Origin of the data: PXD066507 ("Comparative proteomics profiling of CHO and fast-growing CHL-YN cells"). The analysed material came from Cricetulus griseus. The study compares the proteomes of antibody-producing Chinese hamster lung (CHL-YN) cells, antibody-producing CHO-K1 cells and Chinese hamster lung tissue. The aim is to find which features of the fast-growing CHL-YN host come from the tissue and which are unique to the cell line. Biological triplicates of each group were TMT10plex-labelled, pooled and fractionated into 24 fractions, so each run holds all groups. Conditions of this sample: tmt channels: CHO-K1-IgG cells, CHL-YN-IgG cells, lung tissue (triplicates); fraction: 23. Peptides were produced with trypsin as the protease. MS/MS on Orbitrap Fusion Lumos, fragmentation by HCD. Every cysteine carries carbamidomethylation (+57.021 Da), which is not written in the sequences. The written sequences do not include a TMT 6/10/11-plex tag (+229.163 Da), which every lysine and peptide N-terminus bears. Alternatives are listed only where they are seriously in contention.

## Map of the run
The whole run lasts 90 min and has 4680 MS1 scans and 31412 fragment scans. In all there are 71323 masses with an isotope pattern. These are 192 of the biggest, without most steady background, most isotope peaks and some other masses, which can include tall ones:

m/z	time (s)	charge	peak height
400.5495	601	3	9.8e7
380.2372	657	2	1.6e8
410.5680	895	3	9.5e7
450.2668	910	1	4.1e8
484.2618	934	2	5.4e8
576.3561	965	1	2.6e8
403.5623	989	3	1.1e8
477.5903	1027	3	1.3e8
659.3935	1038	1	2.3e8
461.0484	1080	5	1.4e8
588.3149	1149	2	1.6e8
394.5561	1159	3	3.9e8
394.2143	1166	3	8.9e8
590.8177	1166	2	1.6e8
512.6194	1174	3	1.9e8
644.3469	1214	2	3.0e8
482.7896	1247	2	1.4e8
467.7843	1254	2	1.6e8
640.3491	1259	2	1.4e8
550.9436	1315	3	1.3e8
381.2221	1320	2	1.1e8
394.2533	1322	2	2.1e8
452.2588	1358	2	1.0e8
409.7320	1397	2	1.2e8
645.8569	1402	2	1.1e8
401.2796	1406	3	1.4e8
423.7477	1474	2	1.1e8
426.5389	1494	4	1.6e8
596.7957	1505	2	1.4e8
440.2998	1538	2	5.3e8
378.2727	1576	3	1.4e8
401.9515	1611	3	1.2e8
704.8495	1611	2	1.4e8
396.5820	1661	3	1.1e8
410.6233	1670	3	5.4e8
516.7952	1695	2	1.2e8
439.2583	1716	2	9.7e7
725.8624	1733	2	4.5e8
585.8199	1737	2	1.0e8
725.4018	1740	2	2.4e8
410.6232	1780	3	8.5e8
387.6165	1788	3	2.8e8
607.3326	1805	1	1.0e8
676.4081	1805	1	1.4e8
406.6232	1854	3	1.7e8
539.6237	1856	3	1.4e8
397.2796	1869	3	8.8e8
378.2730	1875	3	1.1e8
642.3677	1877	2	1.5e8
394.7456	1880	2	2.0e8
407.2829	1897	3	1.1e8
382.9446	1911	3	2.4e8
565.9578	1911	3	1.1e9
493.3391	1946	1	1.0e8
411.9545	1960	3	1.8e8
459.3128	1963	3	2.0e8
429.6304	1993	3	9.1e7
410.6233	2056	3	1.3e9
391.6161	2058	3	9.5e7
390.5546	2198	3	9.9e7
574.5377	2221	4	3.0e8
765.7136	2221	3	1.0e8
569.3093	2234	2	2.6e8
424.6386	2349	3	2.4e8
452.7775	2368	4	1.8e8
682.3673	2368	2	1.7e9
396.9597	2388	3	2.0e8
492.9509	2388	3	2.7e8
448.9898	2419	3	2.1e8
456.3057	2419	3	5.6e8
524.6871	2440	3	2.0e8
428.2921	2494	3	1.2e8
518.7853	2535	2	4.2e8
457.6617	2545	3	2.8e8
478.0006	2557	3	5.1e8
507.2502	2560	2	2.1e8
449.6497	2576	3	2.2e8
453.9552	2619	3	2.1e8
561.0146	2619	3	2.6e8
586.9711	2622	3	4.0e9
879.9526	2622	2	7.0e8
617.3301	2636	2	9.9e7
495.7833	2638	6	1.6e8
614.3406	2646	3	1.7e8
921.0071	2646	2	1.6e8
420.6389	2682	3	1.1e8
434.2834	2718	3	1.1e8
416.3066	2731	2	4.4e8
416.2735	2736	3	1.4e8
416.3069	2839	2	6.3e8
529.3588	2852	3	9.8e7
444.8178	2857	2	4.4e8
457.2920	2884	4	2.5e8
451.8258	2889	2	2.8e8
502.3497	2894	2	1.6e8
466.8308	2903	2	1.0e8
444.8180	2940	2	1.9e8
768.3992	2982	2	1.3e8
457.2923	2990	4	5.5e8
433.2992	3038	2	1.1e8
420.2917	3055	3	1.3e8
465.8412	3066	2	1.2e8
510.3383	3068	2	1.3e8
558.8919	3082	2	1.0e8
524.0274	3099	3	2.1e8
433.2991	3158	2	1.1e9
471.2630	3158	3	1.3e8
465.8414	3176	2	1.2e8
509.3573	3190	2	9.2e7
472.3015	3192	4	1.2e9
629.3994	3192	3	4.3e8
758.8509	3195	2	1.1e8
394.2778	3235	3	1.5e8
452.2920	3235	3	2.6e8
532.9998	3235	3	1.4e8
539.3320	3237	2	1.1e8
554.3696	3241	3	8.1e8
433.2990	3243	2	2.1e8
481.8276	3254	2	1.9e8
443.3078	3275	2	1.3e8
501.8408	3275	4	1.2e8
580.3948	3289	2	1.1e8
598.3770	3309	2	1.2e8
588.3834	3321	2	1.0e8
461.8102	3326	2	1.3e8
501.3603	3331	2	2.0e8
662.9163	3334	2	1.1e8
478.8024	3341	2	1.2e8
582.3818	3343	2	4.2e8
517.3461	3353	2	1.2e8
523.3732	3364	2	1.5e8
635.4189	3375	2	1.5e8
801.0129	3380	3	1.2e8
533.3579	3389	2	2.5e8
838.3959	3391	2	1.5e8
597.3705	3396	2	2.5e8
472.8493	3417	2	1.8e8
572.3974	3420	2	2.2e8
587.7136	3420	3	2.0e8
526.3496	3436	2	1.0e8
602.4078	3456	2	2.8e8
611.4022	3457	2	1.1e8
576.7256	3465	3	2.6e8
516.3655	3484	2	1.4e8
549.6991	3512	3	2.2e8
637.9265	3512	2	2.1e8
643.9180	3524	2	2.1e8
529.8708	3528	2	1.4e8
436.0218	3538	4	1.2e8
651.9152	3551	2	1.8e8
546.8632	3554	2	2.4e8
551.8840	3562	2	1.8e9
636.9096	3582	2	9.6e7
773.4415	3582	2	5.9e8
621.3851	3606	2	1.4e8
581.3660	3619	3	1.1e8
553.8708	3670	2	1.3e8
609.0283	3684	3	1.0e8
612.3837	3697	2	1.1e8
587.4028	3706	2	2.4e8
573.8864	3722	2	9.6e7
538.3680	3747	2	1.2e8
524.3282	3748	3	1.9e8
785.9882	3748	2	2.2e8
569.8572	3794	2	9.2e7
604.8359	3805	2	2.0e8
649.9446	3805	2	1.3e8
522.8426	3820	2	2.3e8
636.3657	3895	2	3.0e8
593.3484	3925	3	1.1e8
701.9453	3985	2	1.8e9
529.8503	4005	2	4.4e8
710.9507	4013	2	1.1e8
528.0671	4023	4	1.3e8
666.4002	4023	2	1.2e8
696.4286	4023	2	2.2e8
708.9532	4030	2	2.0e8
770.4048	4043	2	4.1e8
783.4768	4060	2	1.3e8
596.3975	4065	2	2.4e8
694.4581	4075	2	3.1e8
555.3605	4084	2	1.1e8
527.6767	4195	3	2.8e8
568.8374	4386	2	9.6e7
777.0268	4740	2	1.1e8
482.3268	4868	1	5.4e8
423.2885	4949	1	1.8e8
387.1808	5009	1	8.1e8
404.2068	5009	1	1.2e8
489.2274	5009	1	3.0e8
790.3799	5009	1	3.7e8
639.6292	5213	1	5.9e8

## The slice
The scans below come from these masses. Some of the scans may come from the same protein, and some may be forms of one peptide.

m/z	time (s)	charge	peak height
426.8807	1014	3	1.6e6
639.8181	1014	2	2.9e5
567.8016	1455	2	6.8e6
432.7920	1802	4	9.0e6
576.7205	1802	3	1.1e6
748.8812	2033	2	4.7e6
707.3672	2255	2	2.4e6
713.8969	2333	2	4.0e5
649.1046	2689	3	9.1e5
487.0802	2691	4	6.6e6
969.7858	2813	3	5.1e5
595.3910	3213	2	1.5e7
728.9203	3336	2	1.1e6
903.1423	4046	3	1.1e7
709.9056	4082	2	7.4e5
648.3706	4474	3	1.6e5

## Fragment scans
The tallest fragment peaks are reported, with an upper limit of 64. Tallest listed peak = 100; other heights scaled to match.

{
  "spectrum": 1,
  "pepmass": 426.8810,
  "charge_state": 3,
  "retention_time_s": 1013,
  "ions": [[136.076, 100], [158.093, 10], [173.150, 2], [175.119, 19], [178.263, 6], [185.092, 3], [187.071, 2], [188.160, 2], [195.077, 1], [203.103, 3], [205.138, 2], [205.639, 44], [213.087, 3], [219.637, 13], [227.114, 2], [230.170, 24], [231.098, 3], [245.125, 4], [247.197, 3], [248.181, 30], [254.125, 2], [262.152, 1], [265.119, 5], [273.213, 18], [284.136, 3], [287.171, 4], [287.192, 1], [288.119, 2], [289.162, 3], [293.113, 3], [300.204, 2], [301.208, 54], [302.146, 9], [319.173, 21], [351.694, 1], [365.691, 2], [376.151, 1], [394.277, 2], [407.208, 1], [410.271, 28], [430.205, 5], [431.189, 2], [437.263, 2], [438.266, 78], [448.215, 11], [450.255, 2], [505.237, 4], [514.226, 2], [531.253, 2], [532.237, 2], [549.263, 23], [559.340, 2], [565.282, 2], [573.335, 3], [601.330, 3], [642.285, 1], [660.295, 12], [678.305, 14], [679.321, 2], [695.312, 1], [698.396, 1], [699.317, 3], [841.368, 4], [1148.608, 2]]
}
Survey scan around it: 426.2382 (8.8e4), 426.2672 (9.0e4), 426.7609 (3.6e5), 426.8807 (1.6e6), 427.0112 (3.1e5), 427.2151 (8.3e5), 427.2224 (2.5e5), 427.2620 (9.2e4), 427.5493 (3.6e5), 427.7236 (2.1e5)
Peak labels: y(1) (175.119), y(2) (262.152), y(3) (319.173), y(4) (448.215), y(5) (549.263), y(6) (678.305), y(7) (841.368), b(1) (301.208), b(2) (438.266), b(2)^2 (219.637), b(3) (601.330), b(4)^2 (365.691), y(1)-NH3 (158.093), y(2)-NH3 (245.125), y(3)-NH3 (302.146), y(4)-H2O (430.205), y(4)-NH3 (431.189), y(5)-H2O (531.253), y(5)-NH3 (532.237), y(6)-H2O (660.295), b(5)-H2O^2 (407.208), a(1) (273.213), a(2) (410.271), a(3) (573.335), int EG (187.071), int ET-CO (203.103), int ET-H2O (213.087), int ET (231.098), int YE-CO (265.119), int TEG (288.119), int YE (293.113), imm(Y) (136.076), tag ion (230.170)
Putative peptide: AHYETEGSR [near certain, 99%]
Protein: Nuclear factor of activated T-cells, cytoplasmic 3 isoform X1 (Nfatc3, A0A9J7JJT5)

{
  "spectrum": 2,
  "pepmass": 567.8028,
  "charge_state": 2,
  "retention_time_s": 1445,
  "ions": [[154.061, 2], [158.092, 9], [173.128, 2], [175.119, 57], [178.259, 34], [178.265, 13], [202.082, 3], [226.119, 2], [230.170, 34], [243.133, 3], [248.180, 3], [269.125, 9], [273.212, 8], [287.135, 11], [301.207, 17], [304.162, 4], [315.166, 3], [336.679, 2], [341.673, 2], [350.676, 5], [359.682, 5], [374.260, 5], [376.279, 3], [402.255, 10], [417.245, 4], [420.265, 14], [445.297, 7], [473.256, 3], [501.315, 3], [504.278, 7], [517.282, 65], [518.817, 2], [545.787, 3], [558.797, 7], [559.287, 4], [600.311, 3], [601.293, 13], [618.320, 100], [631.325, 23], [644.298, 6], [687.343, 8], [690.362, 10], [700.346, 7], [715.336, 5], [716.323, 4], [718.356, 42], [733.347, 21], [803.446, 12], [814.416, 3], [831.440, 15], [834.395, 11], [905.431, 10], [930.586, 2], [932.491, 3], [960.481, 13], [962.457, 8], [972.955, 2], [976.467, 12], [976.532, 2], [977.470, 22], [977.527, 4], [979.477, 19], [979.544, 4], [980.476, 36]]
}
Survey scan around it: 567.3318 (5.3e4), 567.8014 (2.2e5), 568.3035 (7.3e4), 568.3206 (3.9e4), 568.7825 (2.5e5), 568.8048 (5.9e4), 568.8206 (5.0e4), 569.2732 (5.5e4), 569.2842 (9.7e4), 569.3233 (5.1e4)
Peak labels: y(1) (175.119), y(2) (304.162), y(3) (417.245), y(4) (504.278), y(5) (618.320), y(6) (733.347), y(7) (834.395), b(1) (301.207), b(2) (402.255), b(3) (517.282), b(4) (631.325), b(5) (718.356), b(6) (831.440), b(7) (960.481), y(1)-NH3 (158.092), y(2)-NH3 (287.135), y(5)-H2O (600.311), y(5)-NH3 (601.293), y(6)-H2O (715.336), y(6)-NH3 (716.323), b(5)-H2O (700.346), b(6)-NH3 (814.416), a(1) (273.212), a(2) (374.260), a(5) (690.362), a(6) (803.446), a(7) (932.491), precursor-H2O^2 (558.797), precursor-NH3^2 (559.287), int NS (202.082), int LE (243.133), int NSL (315.166), tag ion (230.170)
Putative peptide: ATN(deam)NSLER [near certain, 99%]
Protein: Ubiquitin carboxyl-terminal hydrolase (Usp5, A0A8C2QCW6)

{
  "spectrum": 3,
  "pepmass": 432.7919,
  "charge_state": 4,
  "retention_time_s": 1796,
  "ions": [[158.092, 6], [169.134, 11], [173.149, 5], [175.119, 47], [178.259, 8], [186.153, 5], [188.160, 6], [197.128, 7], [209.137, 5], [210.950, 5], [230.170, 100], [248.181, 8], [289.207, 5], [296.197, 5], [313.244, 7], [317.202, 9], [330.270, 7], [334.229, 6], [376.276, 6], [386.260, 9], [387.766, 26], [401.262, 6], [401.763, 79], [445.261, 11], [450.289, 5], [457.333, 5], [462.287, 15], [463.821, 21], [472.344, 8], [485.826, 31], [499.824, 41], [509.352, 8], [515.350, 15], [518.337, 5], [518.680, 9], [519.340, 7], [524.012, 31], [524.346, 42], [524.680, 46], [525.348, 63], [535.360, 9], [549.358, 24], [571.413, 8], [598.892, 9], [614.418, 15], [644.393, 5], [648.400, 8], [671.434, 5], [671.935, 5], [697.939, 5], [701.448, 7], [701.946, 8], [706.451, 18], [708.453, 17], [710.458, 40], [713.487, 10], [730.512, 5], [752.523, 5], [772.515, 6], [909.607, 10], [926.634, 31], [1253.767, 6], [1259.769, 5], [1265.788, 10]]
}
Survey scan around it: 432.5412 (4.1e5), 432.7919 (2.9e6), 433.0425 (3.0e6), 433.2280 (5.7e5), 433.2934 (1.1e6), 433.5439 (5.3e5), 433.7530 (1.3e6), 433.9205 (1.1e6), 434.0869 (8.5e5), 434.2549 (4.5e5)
Peak labels: y(1) (175.119), y(4) (730.512), y(6) (926.634), y(6)^2 (463.821), b(1) (317.202), b(2) (445.261), b(3)^2 (401.763), b(4)^2 (450.289), b(5)^2 (499.824), b(6)^2 (549.358), b(7)^2 (598.892), b(8)^3 (518.680), y(1)-NH3 (158.092), y(2)-NH3 (515.350), y(3)-NH3 (614.418), y(4)-NH3 (713.487), y(6)-NH3 (909.607), a(1) (289.207), int PVV (296.197), int PVVVK (752.523), tag ion (230.170)
Putative peptide: SQKPVVVKR [near certain, 99%]
Protein: Large ribosomal subunit protein eL28 (Rpl28, A0A061HU34)

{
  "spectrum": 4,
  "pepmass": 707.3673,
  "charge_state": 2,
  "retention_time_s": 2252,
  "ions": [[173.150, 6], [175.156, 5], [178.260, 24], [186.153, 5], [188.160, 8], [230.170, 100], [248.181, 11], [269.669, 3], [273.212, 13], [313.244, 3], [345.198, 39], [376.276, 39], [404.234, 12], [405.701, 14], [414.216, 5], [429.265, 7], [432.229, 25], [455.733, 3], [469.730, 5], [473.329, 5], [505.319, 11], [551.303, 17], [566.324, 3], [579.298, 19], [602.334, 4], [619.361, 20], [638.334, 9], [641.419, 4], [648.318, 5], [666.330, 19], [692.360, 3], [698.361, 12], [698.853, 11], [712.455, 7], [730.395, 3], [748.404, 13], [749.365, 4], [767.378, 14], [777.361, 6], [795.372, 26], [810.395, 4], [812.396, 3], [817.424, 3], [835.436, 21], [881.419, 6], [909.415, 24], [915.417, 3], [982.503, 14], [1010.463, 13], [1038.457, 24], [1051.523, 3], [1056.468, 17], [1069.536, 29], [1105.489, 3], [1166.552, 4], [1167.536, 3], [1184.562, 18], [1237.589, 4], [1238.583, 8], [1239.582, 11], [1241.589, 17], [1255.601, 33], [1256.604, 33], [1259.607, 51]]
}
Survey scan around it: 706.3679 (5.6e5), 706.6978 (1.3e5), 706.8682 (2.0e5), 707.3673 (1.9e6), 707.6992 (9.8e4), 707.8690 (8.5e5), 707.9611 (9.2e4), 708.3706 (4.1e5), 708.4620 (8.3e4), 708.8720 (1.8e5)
Peak labels: y(1) (376.276), y(2) (505.319), y(3) (619.361), y(4) (748.404), y(5) (835.436), y(6) (982.503), y(7) (1069.536), b(1) (345.198), b(2) (432.229), b(3) (579.298), b(4) (666.330), b(5) (795.372), b(6) (909.415), b(7) (1038.457), y(3)-NH3 (602.334), y(4)-H2O (730.395), y(5)-H2O (817.424), y(7)-H2O (1051.523), b(2)-H2O (414.216), b(4)-H2O (648.318), b(5)-H2O (777.361), a(2) (404.234), a(3) (551.303), a(4) (638.334), a(5) (767.378), a(6) (881.419), a(7) (1010.463), precursor-H2O^2 (698.361), precursor-NH3^2 (698.853), tag ion (230.170)
Putative peptide: DSFSENEK [near certain, 99%]
Protein: Pre-mRNA-splicing factor CWC22 homolog (Cwc22, A0A8C2MGD7)

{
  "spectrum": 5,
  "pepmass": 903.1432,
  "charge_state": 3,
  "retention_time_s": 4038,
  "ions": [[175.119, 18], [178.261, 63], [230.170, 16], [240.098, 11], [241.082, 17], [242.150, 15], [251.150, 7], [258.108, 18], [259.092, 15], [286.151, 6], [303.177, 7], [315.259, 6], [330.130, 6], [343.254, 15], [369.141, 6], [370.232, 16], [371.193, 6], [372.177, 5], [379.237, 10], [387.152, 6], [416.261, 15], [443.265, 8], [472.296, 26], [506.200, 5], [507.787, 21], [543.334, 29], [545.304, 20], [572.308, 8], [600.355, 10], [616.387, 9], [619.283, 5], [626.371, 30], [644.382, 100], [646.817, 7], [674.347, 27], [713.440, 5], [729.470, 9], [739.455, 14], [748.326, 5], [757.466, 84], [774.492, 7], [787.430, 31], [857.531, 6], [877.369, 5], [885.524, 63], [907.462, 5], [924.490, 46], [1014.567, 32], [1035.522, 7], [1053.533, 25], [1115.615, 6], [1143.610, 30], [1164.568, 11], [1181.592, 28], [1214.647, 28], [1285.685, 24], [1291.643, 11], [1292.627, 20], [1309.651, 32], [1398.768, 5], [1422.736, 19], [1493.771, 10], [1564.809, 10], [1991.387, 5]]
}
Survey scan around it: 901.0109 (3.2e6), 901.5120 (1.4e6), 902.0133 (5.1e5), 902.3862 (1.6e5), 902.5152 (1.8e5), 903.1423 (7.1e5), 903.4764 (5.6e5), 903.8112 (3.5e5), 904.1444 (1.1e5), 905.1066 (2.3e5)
Peak labels: y(1) (175.119), y(2) (303.177), y(3) (416.261), y(4) (545.304), y(5) (674.347), y(6) (787.430), y(7) (924.490), y(8) (1053.533), y(9) (1181.592), y(10) (1309.651), y(11) (1422.736), y(12) (1493.771), y(13) (1564.809), b(1) (343.254), b(2) (472.296), b(3) (543.334), b(4) (644.382), b(5) (757.466), b(6) (885.524), b(7) (1014.567), b(8) (1143.610), b(9) (1214.647), b(10) (1285.685), b(11) (1398.768), y(2)-NH3 (286.151), y(7)-NH3 (907.462), y(8)-H2O (1035.522), y(9)-NH3 (1164.568), y(10)-H2O (1291.643), y(10)-NH3 (1292.627), y(10)-NH3^2 (646.817), b(4)-H2O (626.371), b(5)-H2O (739.455), a(1) (315.259), a(4) (616.387), a(5) (729.470), a(6) (857.531), a(8) (1115.615), int QE-H2O (240.098), int EE-H2O (241.082), int LQ (242.150), int HL (251.150), int QE (258.108), int EE (259.092), int EEA (330.130), int QEE-H2O (369.141), int LQE (371.193), int LEE (372.177), int QEE (387.152), tag ion (230.170)
Putative peptide: LEATLQEEAAIQQEHLEELQR [near certain, 99%]
Protein: Mitochondrial proton/calcium exchanger protein (Letm1, A0A9J7EYX3)

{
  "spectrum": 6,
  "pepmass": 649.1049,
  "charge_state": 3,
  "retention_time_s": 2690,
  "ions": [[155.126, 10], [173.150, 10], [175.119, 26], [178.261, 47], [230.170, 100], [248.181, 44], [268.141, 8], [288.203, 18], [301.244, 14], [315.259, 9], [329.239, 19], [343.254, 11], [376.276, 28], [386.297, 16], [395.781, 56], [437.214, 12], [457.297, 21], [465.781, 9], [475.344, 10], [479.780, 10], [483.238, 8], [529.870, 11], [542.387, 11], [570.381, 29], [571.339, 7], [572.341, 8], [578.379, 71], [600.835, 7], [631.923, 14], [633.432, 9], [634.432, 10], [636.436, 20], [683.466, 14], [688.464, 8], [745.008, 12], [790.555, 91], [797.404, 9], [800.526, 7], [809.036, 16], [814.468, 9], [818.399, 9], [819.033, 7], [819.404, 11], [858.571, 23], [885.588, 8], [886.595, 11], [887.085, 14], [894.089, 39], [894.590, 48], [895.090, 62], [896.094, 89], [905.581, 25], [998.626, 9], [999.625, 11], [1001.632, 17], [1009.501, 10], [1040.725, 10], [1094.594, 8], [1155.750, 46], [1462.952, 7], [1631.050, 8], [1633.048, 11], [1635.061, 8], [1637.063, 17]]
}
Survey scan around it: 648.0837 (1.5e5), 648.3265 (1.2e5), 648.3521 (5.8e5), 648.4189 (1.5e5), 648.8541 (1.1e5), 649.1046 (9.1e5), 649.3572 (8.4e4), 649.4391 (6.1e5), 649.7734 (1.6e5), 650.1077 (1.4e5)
Peak labels: y(1) (376.276), y(3) (790.555), y(3)^2 (395.781), y(4) (905.581), y(5)^2 (631.923), y(6)^2 (688.464), y(7)^2 (745.008), y(8)^2 (809.036), b(1) (329.239), b(2) (457.297), b(3) (570.381), b(4) (683.466), b(5) (1040.725), b(6) (1155.750), b(6)^2 (578.379), y(8)-NH3^2 (800.526), a(1) (301.244), a(3) (542.387), tag ion (230.170)
Putative peptide: VQLIKN(deam)GKK [near certain, 99%]
Protein: Small ribosomal subunit protein uS12 (Rps23, G3HIY3)

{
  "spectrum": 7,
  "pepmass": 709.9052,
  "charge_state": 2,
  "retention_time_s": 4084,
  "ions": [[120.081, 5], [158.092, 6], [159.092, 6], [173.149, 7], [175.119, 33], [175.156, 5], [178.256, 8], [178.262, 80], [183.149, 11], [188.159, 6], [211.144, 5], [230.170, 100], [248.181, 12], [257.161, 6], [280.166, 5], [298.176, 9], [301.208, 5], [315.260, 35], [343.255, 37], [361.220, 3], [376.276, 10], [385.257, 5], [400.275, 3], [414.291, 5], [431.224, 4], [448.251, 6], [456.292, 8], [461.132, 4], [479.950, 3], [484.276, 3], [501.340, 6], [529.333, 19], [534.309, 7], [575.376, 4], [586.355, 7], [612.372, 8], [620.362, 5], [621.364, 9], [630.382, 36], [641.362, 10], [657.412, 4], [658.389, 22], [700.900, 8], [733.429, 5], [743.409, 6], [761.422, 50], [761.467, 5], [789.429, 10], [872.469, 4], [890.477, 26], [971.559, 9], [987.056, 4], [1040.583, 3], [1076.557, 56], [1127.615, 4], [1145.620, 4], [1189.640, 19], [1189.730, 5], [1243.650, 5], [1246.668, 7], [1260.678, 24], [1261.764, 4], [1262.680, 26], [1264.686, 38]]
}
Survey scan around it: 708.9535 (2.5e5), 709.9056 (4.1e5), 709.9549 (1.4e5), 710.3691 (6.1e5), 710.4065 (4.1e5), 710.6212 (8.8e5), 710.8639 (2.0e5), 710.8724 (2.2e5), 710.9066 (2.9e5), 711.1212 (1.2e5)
Peak labels: y(1) (175.119), y(3) (361.220), y(4) (448.251), y(6) (658.389), y(7) (789.429), y(8) (890.477), y(9) (1076.557), b(1) (343.255), b(2) (529.333), b(3) (630.382), b(4) (761.422), b(6) (971.559), b(8) (1145.620), y(1)-NH3 (158.092), y(2)-NH3 (257.161), y(4)-NH3 (431.224), y(6)-NH3 (641.362), y(8)-H2O (872.469), b(3)-H2O (612.372), b(4)-H2O (743.409), b(7)-H2O (1040.583), b(8)-H2O (1127.615), a(1) (315.260), a(2) (501.340), a(4) (733.429), precursor-H2O^2 (700.900), int PI-CO (183.149), int PI (211.144), int PIS-H2O (280.166), int PIS (298.176), int PISSV (484.276), imm(W) (159.092), tag ion (230.170)
Putative peptide: LWTMPISSVR [near certain, 99%]
Protein: Protein polybromo-1 (Pbrm1, A0A9J7HAJ0)

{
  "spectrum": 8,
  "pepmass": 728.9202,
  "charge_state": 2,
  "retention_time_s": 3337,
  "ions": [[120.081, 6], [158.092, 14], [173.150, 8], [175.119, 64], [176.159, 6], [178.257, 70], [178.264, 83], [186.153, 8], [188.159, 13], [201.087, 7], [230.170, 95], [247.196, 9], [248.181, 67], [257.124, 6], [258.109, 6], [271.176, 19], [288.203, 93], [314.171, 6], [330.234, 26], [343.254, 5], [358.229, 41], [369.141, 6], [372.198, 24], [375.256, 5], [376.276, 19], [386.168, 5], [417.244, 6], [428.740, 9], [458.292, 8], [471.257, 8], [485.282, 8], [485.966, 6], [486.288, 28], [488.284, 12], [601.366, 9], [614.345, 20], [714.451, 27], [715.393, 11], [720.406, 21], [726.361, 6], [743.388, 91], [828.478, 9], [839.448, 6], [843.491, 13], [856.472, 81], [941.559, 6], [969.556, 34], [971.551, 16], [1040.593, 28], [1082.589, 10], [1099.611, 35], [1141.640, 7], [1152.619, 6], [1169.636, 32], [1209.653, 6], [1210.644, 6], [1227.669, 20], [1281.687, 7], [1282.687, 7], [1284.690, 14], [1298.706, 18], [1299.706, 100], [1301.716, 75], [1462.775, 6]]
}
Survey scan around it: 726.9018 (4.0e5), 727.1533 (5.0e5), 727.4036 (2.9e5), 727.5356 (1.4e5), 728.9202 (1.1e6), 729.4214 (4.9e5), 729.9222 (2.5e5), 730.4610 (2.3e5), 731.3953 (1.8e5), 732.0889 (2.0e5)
Peak labels: y(1) (175.119), y(2) (288.203), y(3) (417.244), y(4) (488.284), y(5) (601.366), y(6) (714.451), y(7) (843.491), y(8) (971.551), y(9) (1099.611), b(1) (358.229), b(2) (486.288), b(3) (614.345), b(4) (743.388), b(5) (856.472), b(6) (969.556), b(7) (1040.593), b(8) (1169.636), y(1)-NH3 (158.092), y(2)-NH3 (271.176), y(4)-NH3 (471.257), y(9)-NH3 (1082.589), b(4)-NH3 (726.361), b(5)-NH3 (839.448), b(8)-NH3 (1152.619), a(1) (330.234), a(2) (458.292), a(4) (715.393), a(5) (828.478), a(6) (941.559), a(8) (1141.640), precursor-NH3^2 (720.406), int AE (201.087), int QQ (257.124), int QE (258.109), int IAE (314.171), int QQE (386.168), tag ion (230.170)
Putative peptide: QQQELIAELR [near certain, 99%]
Protein: Formin-like 2 (Fmnl2, A0A8C2N4J5)

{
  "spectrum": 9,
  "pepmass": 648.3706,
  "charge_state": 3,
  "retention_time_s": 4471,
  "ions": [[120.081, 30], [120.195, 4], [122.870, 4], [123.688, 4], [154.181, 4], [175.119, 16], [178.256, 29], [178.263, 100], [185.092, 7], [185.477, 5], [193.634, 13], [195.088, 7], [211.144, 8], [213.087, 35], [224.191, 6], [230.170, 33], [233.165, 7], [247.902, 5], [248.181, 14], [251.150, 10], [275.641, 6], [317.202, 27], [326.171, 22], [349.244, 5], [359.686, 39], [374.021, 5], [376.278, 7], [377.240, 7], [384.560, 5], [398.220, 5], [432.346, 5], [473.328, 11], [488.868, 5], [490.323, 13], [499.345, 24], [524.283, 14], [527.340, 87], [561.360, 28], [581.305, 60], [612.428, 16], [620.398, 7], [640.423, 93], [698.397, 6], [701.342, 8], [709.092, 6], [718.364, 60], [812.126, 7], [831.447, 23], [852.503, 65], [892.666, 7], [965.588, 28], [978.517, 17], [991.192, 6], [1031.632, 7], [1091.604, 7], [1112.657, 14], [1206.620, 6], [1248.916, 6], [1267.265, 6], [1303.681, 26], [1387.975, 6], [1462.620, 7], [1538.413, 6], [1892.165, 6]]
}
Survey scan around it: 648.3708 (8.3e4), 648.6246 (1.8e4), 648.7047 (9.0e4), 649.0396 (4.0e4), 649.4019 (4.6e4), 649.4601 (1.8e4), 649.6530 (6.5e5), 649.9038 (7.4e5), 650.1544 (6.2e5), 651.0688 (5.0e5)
Peak labels: y(1) (175.119), y(4) (524.283), y(5) (581.305), y(6) (718.364), y(6)^2 (359.686), y(7) (831.447), y(8) (978.517), y(9) (1091.604), y(10) (1206.620), y(11) (1303.681), b(1) (317.202), b(3) (527.340), b(4) (640.423), b(6) (852.503), b(7) (965.588), b(8) (1112.657), y(6)-NH3 (701.342), a(3) (499.345), a(4) (612.428), int PD-CO (185.092), int HG (195.088), int PL (211.144), int PD (213.087), int IH (251.150), int IPD (326.171), int FIH (398.220), imm(F) (120.081), tag ion (230.170)
Putative peptide: SPLIPDLFIHGFTTR [near certain, 99%]
Protein: Purine nucleoside phosphorylase LACC1 (Lacc1, G3H846)

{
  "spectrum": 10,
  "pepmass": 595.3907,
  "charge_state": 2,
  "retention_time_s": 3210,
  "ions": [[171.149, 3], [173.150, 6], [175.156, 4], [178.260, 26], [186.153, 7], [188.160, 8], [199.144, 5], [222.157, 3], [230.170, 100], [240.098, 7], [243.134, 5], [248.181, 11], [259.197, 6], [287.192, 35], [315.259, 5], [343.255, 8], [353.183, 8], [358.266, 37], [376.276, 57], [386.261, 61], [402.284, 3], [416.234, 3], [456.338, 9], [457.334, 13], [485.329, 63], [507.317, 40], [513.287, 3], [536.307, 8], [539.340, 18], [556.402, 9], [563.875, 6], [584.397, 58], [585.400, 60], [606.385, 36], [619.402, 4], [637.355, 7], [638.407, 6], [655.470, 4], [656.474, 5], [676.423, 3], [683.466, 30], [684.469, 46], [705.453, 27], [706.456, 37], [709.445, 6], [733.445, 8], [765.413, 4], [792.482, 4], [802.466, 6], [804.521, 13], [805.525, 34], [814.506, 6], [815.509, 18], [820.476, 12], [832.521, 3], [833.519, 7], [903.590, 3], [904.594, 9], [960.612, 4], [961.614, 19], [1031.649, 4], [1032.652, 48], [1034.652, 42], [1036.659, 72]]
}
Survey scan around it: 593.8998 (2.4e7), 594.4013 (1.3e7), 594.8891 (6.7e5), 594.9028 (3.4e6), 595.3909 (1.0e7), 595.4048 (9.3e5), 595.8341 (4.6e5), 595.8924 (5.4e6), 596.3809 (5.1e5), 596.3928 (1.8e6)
Peak labels: y(1) (376.276), y(2) (507.317), y(3) (606.385), y(4) (705.453), y(5) (804.521), y(6) (903.590), b(1) (287.192), b(2) (386.261), b(3) (485.329), b(4) (584.397), b(5) (683.466), b(6) (814.506), a(1) (259.197), a(2) (358.266), a(3) (457.334), a(4) (556.402), a(5) (655.470), tag ion (230.170)
Putative peptide: GVVVVMK [near certain, 99%]
Protein: Large ribosomal subunit protein eL28 (Rpl28, A0A061HU34)

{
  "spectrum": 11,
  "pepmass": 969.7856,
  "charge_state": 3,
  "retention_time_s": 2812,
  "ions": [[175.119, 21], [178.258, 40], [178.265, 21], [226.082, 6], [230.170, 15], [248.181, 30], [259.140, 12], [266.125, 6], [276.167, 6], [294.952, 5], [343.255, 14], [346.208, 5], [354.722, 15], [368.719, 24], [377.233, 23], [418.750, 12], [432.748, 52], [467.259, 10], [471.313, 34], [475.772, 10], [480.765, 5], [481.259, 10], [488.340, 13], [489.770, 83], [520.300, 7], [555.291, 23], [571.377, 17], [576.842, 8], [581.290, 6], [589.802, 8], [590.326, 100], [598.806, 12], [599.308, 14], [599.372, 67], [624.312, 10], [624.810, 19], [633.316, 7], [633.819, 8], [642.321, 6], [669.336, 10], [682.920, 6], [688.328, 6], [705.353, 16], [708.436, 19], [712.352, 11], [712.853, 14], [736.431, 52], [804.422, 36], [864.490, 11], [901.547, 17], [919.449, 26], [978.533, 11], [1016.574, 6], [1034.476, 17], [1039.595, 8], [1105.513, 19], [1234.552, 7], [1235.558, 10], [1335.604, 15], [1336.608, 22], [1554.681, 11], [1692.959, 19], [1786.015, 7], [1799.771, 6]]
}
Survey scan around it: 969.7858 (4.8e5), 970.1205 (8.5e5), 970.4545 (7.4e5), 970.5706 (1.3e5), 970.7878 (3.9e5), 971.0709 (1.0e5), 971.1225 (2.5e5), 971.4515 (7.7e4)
Peak labels: y(1) (175.119), y(2) (276.167), y(6) (590.326), y(7) (705.353), y(8) (804.422), y(9) (919.449), y(10) (1034.476), y(11) (1105.513), y(12) (1234.552), y(13) (1335.604), b(1) (343.255), b(2) (471.313), b(3) (599.372), b(4) (736.431), b(4)^2 (368.719), b(5) (864.490), b(5)^2 (432.748), b(6) (978.533), b(6)^2 (489.770), b(7)^2 (555.291), b(8)^2 (598.806), b(9)^2 (642.321), y(2)-NH3 (259.140), y(7)-NH3 (688.328), b(6)-H2O^2 (480.765), b(6)-NH3^2 (481.259), b(8)-H2O^2 (589.802), b(9)-H2O^2 (633.316), b(11)-H2O^2 (712.352), a(3) (571.377), a(4) (708.436), int QH (266.125), tag ion (230.170), b(8)^2+i (599.308), b(9)-H2O^2+i (633.819), b(11)-H2O^2+i (712.853), y(12)+i (1235.558), y(13)+i (1336.608)
Putative peptide: LQQHQNMSSASMTEADDVDGGSLTR [near certain, 99%]
Protein: Exocyst complex component 1 (H671_1g3558, A0A061IHG8)

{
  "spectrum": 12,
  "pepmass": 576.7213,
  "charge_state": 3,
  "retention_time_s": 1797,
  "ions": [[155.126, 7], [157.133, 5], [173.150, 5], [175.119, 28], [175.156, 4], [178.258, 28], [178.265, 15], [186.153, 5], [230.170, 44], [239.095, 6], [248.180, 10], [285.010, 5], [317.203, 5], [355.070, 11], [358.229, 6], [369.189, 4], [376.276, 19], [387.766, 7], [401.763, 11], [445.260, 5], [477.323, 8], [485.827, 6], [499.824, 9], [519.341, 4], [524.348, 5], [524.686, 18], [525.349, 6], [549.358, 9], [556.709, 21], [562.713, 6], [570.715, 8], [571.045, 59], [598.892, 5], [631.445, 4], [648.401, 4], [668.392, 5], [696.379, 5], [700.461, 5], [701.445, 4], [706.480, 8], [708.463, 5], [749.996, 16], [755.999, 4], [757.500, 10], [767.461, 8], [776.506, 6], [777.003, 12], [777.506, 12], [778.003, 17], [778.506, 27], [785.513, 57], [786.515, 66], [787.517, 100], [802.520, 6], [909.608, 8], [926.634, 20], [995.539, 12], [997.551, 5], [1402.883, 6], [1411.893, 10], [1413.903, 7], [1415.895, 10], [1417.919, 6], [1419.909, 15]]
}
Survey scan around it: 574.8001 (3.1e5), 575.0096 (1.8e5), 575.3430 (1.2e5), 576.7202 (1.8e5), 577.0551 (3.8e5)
The same neutral mass as scan 3, in a different charge state and at about the same time. Shared peaks include scan 3's b(1), b(2), b(3)^2, b(5)^2, b(6)^2, b(7)^2, y(1) and y(6).
Peak labels: y(1) (175.119), y(3) (631.445), y(6) (926.634), y(8)^2 (706.480), b(1) (317.203), b(2) (445.260), b(3) (802.520), b(3)^2 (401.763), b(5)^2 (499.824), b(6)^2 (549.358), b(7)^2 (598.892), y(6)-NH3 (909.608), precursor-H2O^3 (570.715), precursor-NH3^3 (571.045), tag ion (230.170)
Putative peptide: SQKPVVVKR [near certain, 99%]
Protein: Large ribosomal subunit protein eL28 (Rpl28, A0A061HU34)

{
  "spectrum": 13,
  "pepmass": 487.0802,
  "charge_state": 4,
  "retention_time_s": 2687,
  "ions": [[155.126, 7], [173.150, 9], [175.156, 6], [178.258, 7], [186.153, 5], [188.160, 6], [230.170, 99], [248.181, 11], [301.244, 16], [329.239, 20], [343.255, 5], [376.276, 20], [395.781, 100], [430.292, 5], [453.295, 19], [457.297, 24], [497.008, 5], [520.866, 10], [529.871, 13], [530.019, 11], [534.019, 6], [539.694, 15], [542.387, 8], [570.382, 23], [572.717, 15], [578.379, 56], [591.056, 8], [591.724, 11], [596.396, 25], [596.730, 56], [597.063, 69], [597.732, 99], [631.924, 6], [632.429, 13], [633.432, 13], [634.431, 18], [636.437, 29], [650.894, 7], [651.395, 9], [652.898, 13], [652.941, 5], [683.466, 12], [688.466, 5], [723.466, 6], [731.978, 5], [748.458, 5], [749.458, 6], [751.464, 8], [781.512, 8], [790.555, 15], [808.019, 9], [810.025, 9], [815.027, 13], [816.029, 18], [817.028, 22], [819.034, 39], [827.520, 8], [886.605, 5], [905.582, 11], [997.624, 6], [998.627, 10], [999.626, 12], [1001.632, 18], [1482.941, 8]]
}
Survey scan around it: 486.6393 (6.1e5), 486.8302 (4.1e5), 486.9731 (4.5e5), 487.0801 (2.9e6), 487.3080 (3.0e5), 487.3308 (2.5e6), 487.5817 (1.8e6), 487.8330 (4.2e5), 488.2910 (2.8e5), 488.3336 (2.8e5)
Same neutral mass as scan 6, in a different charge state and at about the same time. Shared peaks include that scan's b(4), b(6)^2, y(1), y(3), y(3)^2, y(4), y(5)^2 and y(6)^2.
Peak labels: y(1) (376.276), y(3) (790.555), y(3)^2 (395.781), y(4) (905.582), y(4)^2 (453.295), y(5)^2 (631.924), y(6)^2 (688.466), y(7)^3 (497.008), y(8)^3 (539.694), b(1) (329.239), b(2) (457.297), b(3) (570.382), b(4) (683.466), b(5)^2 (520.866), b(6)^2 (578.379), a(1) (301.244), a(3) (542.387), tag ion (230.170)
Putative peptide: VQLIKN(deam)GKK [near certain, 99%]
Protein: Small ribosomal subunit protein uS12 (Rps23, G3HIY3)

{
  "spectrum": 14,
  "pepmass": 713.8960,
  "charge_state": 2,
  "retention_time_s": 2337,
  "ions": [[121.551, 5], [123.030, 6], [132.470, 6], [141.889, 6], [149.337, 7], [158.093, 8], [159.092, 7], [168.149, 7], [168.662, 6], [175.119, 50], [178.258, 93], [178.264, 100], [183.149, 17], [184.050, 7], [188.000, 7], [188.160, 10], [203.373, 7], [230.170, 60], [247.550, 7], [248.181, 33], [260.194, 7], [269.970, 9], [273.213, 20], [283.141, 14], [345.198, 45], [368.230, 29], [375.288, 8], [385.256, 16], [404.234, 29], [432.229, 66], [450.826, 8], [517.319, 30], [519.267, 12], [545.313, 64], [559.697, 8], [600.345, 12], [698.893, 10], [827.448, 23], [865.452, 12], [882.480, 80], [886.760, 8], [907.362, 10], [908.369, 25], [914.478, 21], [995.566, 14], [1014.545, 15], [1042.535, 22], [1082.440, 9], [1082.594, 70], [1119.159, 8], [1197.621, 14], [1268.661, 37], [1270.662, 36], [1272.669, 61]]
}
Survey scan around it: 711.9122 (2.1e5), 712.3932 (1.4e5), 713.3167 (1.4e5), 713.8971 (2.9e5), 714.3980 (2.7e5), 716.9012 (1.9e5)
Peak labels: y(1) (175.119), y(3) (385.256), y(5) (600.345), y(8) (882.480), y(9) (995.566), y(10) (1082.594), b(1) (345.198), b(2) (432.229), b(3) (545.313), b(6) (827.448), b(7) (914.478), b(8) (1042.535), y(1)-NH3 (158.093), y(3)-NH3 (368.230), y(8)-NH3 (865.452), a(2) (404.234), a(3) (517.319), a(8) (1014.545), int PAN (283.141), tag ion (230.170)
Putative peptide: DSLPANSQPLR [near certain, 99%]
Protein: Histone acetyltransferase (Kat6a, A0A8C2MPV4)

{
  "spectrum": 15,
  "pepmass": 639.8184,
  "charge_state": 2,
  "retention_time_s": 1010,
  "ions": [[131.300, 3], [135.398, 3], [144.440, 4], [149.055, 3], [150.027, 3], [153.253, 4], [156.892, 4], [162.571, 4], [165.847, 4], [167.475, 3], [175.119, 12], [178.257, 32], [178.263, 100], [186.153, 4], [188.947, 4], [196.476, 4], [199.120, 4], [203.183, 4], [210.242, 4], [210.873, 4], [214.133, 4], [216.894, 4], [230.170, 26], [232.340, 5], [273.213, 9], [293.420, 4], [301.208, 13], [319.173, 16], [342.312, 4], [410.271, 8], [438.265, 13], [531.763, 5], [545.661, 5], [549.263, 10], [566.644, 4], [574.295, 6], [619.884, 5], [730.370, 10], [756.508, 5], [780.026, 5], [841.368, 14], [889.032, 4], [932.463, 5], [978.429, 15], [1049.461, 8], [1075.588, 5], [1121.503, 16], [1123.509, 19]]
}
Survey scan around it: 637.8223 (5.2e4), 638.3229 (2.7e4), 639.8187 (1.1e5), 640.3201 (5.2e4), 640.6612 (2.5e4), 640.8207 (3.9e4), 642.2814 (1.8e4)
Same neutral mass as scan 1, in a different charge state and at about the same time. The peaks in common include scan 1's b(1), b(2), y(1), y(3), y(5) and y(7).
Peak labels: y(1) (175.119), y(3) (319.173), y(5) (549.263), y(7) (841.368), y(8) (978.429), b(1) (301.208), b(2) (438.265), b(4) (730.370), a(1) (273.213), a(2) (410.271), tag ion (230.170)
Putative peptide: AHYETEGSR [near certain, 98%]
Protein: Nuclear factor of activated T-cells, cytoplasmic 3 isoform X1 (Nfatc3, A0A9J7JJT5)

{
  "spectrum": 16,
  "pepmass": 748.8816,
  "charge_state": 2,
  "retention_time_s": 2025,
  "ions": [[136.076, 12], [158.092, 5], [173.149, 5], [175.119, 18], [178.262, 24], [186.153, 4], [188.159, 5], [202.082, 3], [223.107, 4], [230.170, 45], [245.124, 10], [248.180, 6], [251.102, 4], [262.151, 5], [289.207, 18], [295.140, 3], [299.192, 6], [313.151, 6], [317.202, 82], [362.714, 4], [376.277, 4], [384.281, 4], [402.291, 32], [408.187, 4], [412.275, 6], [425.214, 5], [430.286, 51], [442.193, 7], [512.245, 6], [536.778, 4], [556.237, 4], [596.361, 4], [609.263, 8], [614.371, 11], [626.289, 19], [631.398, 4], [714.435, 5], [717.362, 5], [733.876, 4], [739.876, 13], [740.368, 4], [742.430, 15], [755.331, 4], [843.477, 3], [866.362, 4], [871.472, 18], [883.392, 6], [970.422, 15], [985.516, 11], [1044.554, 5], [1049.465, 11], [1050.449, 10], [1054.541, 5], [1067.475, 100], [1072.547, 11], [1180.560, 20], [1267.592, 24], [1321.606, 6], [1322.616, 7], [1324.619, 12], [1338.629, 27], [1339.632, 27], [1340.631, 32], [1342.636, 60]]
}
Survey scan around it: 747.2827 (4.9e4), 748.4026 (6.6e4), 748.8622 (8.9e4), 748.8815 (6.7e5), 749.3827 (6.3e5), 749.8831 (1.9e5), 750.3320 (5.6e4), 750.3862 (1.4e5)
Peak labels: y(1) (175.119), y(2) (262.151), y(3) (425.214), y(4) (512.245), y(5) (626.289), y(6) (755.331), y(7) (883.392), y(8) (970.422), y(9) (1067.475), y(10) (1180.560), b(1) (317.202), b(2) (430.286), b(4) (614.371), b(5) (742.430), b(6) (871.472), b(7) (985.516), b(8) (1072.547), y(1)-NH3 (158.092), y(2)-NH3 (245.124), y(3)-NH3 (408.187), y(5)-NH3 (609.263), y(7)-NH3 (866.362), y(9)-H2O (1049.465), y(9)-NH3 (1050.449), b(2)-H2O (412.275), b(4)-H2O (596.361), b(8)-H2O (1054.541), a(1) (289.207), a(2) (402.291), a(5) (714.435), a(6) (843.477), a(8) (1044.554), precursor-H2O^2 (739.876), precursor-NH3^2 (740.368), int NS (202.082), int SY-CO (223.107), int SY (251.102), int PSQ-H2O (295.140), int PSQ (313.151), int PSQE (442.193), int PSQEN (556.237), imm(Y) (136.076), tag ion (230.170)
Putative peptide: SLPSQENSYSR [near certain, 99%]
Protein: Pre-mRNA-splicing factor CWC22 homolog (Cwc22, A0A8C2MGD7)

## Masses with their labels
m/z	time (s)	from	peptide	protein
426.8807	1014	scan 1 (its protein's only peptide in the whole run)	AHYETEGSR	Nfatc3 (rests on one peptide)
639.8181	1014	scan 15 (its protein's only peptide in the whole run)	AHYETEGSR	Nfatc3 (rests on one peptide)
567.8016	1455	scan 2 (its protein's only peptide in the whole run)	ATN(deam)NSLER	Usp5 (rests on one peptide)
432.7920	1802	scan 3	SQKPVVVKR	Rpl28
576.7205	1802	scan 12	SQKPVVVKR	Rpl28
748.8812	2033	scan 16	SLPSQENSYSR	Cwc22
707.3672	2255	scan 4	DSFSENEK	Cwc22
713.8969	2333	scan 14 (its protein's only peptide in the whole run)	DSLPANSQPLR	Kat6a (rests on one peptide)
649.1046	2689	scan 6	VQLIKN(deam)GKK	Rps23
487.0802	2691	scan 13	VQLIKN(deam)GKK	Rps23
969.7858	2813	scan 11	LQQHQNMSSASMTEADDVDGGSLTR	Exocyst complex component 1 (A0A061IHG8)
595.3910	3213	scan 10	GVVVVMK	Rpl28
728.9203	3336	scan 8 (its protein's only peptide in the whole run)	QQQELIAELR	Fmnl2 (rests on one peptide)
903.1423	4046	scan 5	LEATLQEEAAIQQEHLEELQR	Letm1
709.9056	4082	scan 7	LWTMPISSVR	Pbrm1
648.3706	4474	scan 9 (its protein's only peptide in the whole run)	SPLIPDLFIHGFTTR	Lacc1 (rests on one peptide)

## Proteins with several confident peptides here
- Scans 3, 10 and 12: 2 peptides of Large ribosomal subunit protein eL28 (Rpl28, A0A061HU34). These scans cover residues 59-65 and 120-128 of its 137 residues.
- Scans 4 and 16: 2 peptides of Pre-mRNA-splicing factor CWC22 homolog (Cwc22, A0A8C2MGD7). These scans cover residues 787-797 and 826-833 of its 906 residues.